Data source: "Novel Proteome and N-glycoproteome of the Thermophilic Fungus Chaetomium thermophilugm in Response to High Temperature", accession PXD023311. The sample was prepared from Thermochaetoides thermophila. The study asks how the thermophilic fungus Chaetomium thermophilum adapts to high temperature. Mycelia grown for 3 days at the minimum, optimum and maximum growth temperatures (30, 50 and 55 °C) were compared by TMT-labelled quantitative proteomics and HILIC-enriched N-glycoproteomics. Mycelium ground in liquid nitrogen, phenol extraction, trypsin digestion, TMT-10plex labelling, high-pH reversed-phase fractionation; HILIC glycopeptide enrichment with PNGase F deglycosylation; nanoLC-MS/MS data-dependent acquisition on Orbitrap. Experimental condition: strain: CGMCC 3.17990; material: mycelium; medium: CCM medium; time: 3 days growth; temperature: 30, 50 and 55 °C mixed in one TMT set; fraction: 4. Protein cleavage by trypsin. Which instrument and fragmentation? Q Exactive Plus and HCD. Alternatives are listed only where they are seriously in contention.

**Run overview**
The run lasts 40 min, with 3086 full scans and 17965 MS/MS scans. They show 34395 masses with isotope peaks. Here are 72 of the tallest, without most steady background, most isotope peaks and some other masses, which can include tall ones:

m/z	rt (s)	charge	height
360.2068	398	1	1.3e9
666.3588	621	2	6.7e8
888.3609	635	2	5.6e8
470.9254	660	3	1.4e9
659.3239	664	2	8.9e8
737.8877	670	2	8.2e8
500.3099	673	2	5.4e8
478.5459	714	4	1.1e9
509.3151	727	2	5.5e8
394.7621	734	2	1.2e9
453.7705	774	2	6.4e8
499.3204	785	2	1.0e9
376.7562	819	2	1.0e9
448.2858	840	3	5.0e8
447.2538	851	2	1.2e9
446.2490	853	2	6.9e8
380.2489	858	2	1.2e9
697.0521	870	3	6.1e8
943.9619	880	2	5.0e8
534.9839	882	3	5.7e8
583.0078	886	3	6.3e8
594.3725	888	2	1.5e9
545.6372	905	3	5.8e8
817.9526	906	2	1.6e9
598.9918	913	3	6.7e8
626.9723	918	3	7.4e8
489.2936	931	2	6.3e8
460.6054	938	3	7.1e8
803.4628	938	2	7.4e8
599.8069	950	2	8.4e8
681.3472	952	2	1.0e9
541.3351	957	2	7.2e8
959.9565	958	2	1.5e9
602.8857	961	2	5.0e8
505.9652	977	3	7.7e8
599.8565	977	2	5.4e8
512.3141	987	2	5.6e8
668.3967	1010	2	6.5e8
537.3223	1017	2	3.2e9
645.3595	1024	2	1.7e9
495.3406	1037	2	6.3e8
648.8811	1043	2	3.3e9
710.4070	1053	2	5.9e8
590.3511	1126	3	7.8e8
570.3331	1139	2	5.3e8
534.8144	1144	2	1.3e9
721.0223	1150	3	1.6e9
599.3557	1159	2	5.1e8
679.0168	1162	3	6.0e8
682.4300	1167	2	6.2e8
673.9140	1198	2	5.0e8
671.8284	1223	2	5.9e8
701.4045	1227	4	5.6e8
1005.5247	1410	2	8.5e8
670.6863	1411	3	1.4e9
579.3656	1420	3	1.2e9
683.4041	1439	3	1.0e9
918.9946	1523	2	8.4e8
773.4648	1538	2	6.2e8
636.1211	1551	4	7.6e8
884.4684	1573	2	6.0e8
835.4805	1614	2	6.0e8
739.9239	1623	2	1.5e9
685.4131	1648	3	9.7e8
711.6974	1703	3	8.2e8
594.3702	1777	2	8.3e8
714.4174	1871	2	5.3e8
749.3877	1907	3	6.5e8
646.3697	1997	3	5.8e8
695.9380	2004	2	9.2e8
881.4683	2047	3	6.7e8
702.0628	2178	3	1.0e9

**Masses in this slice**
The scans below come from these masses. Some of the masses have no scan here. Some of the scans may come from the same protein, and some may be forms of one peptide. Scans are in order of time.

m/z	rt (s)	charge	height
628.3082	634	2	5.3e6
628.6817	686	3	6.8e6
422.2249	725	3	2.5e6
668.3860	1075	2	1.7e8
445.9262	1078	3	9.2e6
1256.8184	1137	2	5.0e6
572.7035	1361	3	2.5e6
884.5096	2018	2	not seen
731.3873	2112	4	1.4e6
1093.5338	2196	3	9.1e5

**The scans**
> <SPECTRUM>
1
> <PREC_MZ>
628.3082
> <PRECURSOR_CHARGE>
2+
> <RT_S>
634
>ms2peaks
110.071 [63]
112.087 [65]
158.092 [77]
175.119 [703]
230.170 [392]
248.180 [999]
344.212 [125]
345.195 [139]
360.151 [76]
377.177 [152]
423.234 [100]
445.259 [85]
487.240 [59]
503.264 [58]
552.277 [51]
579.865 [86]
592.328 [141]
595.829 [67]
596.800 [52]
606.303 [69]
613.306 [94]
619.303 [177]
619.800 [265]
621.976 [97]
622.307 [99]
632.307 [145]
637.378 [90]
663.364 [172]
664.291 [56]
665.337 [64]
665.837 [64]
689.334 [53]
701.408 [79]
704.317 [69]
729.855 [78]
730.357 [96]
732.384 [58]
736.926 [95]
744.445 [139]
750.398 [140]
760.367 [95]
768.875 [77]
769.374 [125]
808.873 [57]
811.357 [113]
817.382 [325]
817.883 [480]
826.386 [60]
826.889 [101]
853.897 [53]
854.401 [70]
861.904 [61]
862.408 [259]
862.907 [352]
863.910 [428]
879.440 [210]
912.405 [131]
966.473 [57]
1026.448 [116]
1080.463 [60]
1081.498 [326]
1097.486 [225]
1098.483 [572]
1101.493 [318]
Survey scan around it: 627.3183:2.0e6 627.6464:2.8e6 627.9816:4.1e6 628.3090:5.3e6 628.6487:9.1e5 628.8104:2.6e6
Rank 1: (tmt)-NTFASESDR
P(correct): 99%
Assignments: immonium R-NH3 = 112.087; y1-NH3 = 158.092; y1 = 175.119; intact tag = 230.170; b1 = 344.212; y3-NH3 = 360.151; y3 = 377.177; b2 = 445.259; b3 = 592.328; p-H2O 2+ = 619.303; p-NH3 2+ = 619.800; b4 = 663.364; y6 = 664.291; b5-H2O = 732.384; b5 = 750.398; y7 = 811.357; b6-NH3 = 862.408; b6 = 879.440; y8 = 912.405; b7 = 966.473; b8 = 1081.498

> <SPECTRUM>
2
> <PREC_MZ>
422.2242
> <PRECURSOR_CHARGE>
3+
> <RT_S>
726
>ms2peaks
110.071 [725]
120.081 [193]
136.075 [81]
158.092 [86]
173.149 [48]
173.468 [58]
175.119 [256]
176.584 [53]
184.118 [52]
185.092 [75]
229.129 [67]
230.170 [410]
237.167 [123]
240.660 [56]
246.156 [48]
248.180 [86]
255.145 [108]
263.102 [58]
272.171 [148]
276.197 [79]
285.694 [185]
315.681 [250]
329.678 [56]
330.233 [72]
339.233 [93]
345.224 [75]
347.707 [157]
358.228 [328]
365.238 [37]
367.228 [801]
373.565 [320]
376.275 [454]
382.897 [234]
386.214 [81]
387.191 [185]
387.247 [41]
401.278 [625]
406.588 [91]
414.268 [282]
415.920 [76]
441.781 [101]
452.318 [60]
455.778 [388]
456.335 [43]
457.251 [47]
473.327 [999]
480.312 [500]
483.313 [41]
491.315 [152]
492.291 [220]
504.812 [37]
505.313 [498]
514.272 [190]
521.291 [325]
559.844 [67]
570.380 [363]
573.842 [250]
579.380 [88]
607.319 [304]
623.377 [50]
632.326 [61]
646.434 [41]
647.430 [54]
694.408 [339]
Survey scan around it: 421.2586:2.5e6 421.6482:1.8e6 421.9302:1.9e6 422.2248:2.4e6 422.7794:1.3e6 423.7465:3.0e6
Rank 1: (tmt)-QYHN(deam)FVAR
P(correct): 99%
Assignments: immonium H = 110.071; immonium F = 120.081; immonium Y = 136.075; y1-NH3 = 158.092; y1 = 175.119; y2-NH3 = 229.129; intact tag = 230.170; y2 = 246.156; b3 2+ = 329.678; a1 = 330.233; y3 = 345.224; b1 = 358.228; b4 2+ = 387.191; y4 = 492.291; b2 = 521.291; y5 = 607.319

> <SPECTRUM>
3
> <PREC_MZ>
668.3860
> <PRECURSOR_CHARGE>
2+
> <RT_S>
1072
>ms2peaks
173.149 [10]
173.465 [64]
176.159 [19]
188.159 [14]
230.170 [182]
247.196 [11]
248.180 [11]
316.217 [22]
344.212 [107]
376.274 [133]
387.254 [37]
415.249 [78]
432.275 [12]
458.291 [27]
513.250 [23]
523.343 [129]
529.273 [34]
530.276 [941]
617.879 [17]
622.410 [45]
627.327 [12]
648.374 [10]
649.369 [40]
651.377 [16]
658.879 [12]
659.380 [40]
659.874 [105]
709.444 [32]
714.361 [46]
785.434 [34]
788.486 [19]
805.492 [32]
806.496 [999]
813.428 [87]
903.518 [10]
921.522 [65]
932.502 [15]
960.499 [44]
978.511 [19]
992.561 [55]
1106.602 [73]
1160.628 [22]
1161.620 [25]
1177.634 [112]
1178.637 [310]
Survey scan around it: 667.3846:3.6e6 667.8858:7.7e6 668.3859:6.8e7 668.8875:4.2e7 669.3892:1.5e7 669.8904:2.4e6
Rank 1: (tmt)-NADPSVFK(tmt)
P(correct): 99%
Assignments: intact tag = 230.170; a1 = 316.217; b1 = 344.212; y1 = 376.274; a2 = 387.254; b2 = 415.249; b3-NH3 = 513.250; y2 = 523.343; b3 = 530.276; y3 = 622.410; b4 = 627.327; p-H2O 2+ = 659.380; p-NH3 2+ = 659.874; y4 = 709.444; b5 = 714.361; a6 = 785.434; y5-H2O = 788.486; y5 = 806.496; b6 = 813.428; y6-H2O = 903.518; y6 = 921.522; a7 = 932.502; b7 = 960.499; y7 = 992.561

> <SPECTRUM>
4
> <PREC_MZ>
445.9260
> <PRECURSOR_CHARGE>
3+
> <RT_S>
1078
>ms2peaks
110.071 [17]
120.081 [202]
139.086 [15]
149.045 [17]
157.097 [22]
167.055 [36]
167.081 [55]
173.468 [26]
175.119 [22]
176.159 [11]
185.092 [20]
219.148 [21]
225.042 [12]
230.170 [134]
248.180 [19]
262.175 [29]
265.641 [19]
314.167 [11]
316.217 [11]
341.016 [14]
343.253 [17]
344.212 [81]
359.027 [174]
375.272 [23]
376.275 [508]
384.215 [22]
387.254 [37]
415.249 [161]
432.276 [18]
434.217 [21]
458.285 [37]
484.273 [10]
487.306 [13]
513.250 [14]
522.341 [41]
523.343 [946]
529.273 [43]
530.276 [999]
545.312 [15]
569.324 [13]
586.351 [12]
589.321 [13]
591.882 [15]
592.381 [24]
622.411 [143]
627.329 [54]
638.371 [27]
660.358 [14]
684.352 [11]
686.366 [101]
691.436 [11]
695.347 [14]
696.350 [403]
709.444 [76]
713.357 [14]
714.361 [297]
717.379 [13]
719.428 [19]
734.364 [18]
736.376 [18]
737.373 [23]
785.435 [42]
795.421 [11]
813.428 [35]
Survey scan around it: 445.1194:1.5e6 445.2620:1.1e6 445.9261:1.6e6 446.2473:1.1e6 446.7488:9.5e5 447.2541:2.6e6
Same neutral mass as scan 3, at another charge and at about the same time. Recurring here: scan 3's b3, b4, b5, b6, y1, y2, y3 and y4.
Rank 1: (tmt)-NADPSVFK(tmt)
P(correct): 99%
Assignments: immonium F = 120.081; int PS-CO = 157.097; int PS-H2O = 167.081; int PS = 185.092; intact tag = 230.170; y2 2+ = 262.175; a1 = 316.217; b1 = 344.212; y1 = 376.275; a2 = 387.254; b2 = 415.249; b3-NH3 = 513.250; y2 = 523.343; b3 = 530.276; y3 = 622.411; b4 = 627.329; a5 = 686.366; y4-H2O = 691.436; b5-H2O = 696.350; y4 = 709.444; b5 = 714.361; a6 = 785.435; b6-H2O = 795.421; b6 = 813.428

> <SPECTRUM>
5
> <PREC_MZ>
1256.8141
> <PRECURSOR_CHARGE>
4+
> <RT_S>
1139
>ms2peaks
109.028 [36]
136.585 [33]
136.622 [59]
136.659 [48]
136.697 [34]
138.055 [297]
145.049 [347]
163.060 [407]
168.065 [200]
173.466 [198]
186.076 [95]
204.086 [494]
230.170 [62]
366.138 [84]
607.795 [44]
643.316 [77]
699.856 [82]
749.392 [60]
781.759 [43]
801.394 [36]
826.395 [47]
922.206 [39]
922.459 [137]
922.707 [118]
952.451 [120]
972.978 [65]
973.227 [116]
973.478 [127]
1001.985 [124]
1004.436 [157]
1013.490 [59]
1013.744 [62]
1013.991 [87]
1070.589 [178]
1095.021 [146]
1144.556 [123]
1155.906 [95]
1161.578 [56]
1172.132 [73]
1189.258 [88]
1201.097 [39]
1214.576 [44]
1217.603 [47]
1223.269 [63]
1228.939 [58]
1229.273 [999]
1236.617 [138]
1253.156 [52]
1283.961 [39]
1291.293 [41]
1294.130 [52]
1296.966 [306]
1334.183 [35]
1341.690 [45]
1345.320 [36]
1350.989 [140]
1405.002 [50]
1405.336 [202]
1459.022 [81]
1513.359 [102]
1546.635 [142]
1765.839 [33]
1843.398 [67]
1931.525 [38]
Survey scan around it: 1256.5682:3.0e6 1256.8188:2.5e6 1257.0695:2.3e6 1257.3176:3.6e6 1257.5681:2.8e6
Rank 1: (tmt)-TN(HexNAc2Hex7)NTHVDAIVWVK(tmt)PGGESDGQC(cam)GMAGAPR with an M+1 precursor
P(correct): 90%
Assignments: HexNAc fragment oxonium = 138.055; HexNAc-2H2O oxonium = 168.065; HexNAc-H2O oxonium = 186.076; HexNAc oxonium = 204.086; intact tag = 230.170; HexHexNAc oxonium = 366.138; Y1 4+ = 922.206; Y1 4+ 13C = 922.459; Y1 4+ 13C2 = 922.707; y17 2+ = 952.451; Y2 4+ = 972.978; Y2 4+ 13C = 973.227; Y2 4+ 13C2 = 973.478; y18 2+ = 1001.985; y10 = 1004.436; y27 3+ = 1013.490; y19 2+ = 1095.021; y20 2+ = 1144.556; Y0 3+ = 1161.578; y21 2+ = 1201.097; Y1 3+ = 1229.273; y22 2+ = 1236.617; y23 2+ = 1294.130; Y2 3+ = 1296.966; Y3 3+ = 1350.989; Y4 3+ = 1405.002; Y4 3+ 13C = 1405.336; Y5 3+ = 1459.022; y16 = 1546.635; Y1 2+ = 1843.398

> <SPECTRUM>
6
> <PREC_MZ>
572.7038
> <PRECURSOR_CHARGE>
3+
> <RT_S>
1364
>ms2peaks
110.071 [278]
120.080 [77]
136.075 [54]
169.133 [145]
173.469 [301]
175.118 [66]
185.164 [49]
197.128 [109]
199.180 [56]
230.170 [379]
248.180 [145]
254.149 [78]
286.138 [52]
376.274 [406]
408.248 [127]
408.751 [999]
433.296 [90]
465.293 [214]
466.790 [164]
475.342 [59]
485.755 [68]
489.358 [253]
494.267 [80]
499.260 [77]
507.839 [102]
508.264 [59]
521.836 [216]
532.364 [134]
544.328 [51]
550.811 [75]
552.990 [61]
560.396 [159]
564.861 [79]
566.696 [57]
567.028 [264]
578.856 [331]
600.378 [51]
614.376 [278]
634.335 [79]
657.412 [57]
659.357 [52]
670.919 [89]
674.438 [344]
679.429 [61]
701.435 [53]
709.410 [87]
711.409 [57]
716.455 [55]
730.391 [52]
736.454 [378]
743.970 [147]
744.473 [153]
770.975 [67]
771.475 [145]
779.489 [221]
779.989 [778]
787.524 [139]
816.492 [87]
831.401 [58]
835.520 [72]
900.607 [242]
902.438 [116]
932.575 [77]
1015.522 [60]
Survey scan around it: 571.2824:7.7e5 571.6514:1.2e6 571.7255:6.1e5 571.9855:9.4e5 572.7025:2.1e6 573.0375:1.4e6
Rank 1: (tmt)-K(tmt)GD(cam)ILNALK(tmt)
P(correct): 75%
Assignments: intact tag = 230.170; int D(cam)I = 286.138; y1 = 376.274; b3 2+ = 408.751; b4 2+ = 465.293; y2 = 489.358; b5 2+ = 521.836; y3 = 560.396; p-H2O 3+ = 566.696; p-NH3 3+ = 567.028; b6 2+ = 578.856; b7 2+ = 614.376; y4-NH3 = 657.412; b8 2+ = 670.919; y4 = 674.438; y5 = 787.524; b3 = 816.492; y6 = 900.607

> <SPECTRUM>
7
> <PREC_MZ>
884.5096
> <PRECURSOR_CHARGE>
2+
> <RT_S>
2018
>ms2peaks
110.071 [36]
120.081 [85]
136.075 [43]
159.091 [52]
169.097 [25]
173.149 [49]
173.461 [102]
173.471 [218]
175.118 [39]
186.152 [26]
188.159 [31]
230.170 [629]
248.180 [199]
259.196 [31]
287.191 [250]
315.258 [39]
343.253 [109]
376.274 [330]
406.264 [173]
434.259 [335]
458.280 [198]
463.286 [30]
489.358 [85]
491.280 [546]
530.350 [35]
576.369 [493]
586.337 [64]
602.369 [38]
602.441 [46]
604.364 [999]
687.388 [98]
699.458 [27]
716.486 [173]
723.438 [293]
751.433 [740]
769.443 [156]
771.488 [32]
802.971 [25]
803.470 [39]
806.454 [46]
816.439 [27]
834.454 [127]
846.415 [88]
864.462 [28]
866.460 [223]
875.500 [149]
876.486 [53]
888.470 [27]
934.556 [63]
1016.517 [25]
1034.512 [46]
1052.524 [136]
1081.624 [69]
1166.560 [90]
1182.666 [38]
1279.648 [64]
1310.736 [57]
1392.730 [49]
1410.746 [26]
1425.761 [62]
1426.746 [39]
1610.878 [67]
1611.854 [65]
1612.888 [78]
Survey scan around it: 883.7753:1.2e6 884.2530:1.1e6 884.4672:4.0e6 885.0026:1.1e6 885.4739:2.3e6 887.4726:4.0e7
Rank 1: (tmt)-LDQTFW(diox)NLLK(tmt)
P(correct): 90%
Assignments: immonium F = 120.081; immonium W = 159.091; intact tag = 230.170; a1 = 315.258; b1 = 343.253; y1 = 376.274; b2 = 458.280; y2 = 489.358; b3 = 586.337; y3 = 602.441; b4 = 687.388; y4-NH3 = 699.458; y4 = 716.486; a5 = 806.454; b5-H2O = 816.439; b5 = 834.454; p-H2O 2+ = 875.500; y5 = 934.556; b6-H2O = 1034.512; b6 = 1052.524; y6 = 1081.624; b7 = 1166.560; y7 = 1182.666; b8 = 1279.648; y8 = 1310.736; b9 = 1392.730; y9 = 1425.761

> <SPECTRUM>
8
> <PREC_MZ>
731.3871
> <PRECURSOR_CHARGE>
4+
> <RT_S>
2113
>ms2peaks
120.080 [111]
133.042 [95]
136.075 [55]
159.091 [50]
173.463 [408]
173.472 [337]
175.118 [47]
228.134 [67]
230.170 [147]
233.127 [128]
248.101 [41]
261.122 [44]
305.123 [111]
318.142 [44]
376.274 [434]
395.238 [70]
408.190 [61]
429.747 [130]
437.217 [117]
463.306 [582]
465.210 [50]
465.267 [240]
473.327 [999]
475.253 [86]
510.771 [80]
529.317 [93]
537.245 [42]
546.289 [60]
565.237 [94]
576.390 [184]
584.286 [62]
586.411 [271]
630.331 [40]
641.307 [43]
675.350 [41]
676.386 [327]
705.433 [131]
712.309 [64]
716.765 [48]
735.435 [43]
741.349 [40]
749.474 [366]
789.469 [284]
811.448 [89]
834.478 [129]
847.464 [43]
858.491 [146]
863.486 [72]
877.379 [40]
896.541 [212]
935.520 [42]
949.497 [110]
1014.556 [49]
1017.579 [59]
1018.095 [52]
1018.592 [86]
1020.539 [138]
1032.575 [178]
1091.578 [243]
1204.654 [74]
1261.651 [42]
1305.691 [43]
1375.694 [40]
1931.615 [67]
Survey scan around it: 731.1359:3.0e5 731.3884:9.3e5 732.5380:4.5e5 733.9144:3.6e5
Rank 1: (tmt)-GLEFLC(cam)AALTQNLN(deam)NPTEELSK(tmt) with an M+1 precursor
P(correct): 40%
Could also be: (tmt)-GLEFLC(cam)AALTQNLNN(deam)PTEELSK(tmt) with an M+1 precursor (35%); (tmt)-GLEFLC(cam)AALTQN(deam)LNNPTEELSK(tmt) with an M+1 precursor (10%)
Assignments (best match): immonium F = 120.080; immonium C(cam) = 133.042; intact tag = 230.170; y1 = 376.274; y2 = 463.306; b3 = 529.317; y3 = 576.390; b4 = 676.386; y4 = 705.433; b5 = 789.469; y5 = 834.478; y6 = 935.520; b6 = 949.497; y7-H2O = 1014.556; b7 = 1020.539; y7 = 1032.575; b8 = 1091.578; b9 = 1204.654; y9 = 1261.651; b10 = 1305.691

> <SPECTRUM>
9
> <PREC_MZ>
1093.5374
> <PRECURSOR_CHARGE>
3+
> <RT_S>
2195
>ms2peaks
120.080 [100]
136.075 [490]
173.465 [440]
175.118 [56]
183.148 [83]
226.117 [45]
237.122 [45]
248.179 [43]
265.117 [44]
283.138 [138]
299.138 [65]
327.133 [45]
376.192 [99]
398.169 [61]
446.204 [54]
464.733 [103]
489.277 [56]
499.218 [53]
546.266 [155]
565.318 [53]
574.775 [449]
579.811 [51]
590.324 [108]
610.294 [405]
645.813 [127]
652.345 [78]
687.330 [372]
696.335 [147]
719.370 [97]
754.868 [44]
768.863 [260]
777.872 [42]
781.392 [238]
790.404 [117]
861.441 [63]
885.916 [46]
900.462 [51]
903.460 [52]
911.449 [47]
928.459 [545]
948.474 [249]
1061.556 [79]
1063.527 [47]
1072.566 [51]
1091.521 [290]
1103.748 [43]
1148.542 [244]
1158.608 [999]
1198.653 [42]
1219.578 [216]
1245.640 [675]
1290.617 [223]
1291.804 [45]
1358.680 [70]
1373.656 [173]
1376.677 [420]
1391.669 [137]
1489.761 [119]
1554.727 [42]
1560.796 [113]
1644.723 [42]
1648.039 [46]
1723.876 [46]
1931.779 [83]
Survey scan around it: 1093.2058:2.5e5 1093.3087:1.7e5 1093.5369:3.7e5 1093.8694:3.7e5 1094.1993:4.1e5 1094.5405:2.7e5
Rank 1: (tmt)-STFSEFYGAATYYAIMSPISAAETISNR with an M+1 precursor
P(correct): 99%
Assignments: immonium F = 120.080; immonium Y = 136.075; y1 = 175.118; int TY-CO = 237.122; int TY = 265.117; int YY-CO = 299.138; int YY = 327.133; y3 = 376.192; int YYA = 398.169; y4 = 489.277; int ATYY = 499.218; b3 = 565.318; y11 2+ = 579.811; y5 = 590.324; b4 = 652.345; y6 = 719.370; b5 = 781.392; y7 = 790.404; y8 = 861.441; a6 = 900.462; b6 = 928.459; y9 = 948.474; y10 = 1061.556; a7 = 1063.527; b7 = 1091.521; b8 = 1148.542; y11 = 1158.608; b9 = 1219.578; y12 = 1245.640; b10 = 1290.617; y13-H2O = 1358.680; b11-H2O = 1373.656; y13 = 1376.677; b11 = 1391.669; y14 = 1489.761; b12 = 1554.727; y15 = 1560.796; y16 = 1723.876

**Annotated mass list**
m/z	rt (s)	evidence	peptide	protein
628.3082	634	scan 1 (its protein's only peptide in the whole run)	(tmt)-NTFASESDR	Clr5 domain-containing protein (G0RXT7) (rests on one peptide)
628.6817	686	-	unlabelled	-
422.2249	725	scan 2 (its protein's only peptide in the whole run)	(tmt)-QYHN(deam)FVAR	Putative glycolipid transporter protein (G0S465) (rests on one peptide)
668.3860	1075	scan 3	(tmt)-NADPSVFK(tmt)	Glucanase (G0SAE6)
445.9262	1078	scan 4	(tmt)-NADPSVFK(tmt)	Glucanase (G0SAE6)
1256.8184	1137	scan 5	(tmt)-TN(HexNAc2Hex7)NTHVDAIVWVK(tmt)PGGESDGQC(cam)GMAGAPR with an M+1 precursor	Glucanase (G0SAE6)
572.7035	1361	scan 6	(tmt)-K(tmt)GD(cam)ILNALK(tmt) (uncertain)	Glucanase (G0SAE6), if the peptide is right
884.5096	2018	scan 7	(tmt)-LDQTFW(diox)NLLK(tmt)	Glucanase (G0SAE6)
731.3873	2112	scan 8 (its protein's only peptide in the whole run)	(tmt)-GLEFLC(cam)AALTQNLN(deam)NPTEELSK(tmt) with an M+1 precursor (uncertain)	Putative glycolipid transporter protein (G0S465) (rests on one peptide)
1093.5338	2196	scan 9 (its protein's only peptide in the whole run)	(tmt)-STFSEFYGAATYYAIMSPISAAETISNR with an M+1 precursor	DUF427 domain-containing protein (G0S0S4) (rests on one peptide)

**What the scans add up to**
- Scans 2 and 8: 2 peptides of Putative glycolipid transporter protein (CTHT_0030870, G0S465, Chaetomium thermophilum). These scans cover residues 109-130 and 142-149 of its 206 residues.
- Scans 3, 4, 5 and 7: 3 peptides of Glucanase (CTHT_0042000, G0SAE6, Chaetomium thermophilum). These scans cover residues 51-60, 332-360 and 375-382 of its 384 residues. Scan 6 may belong here too.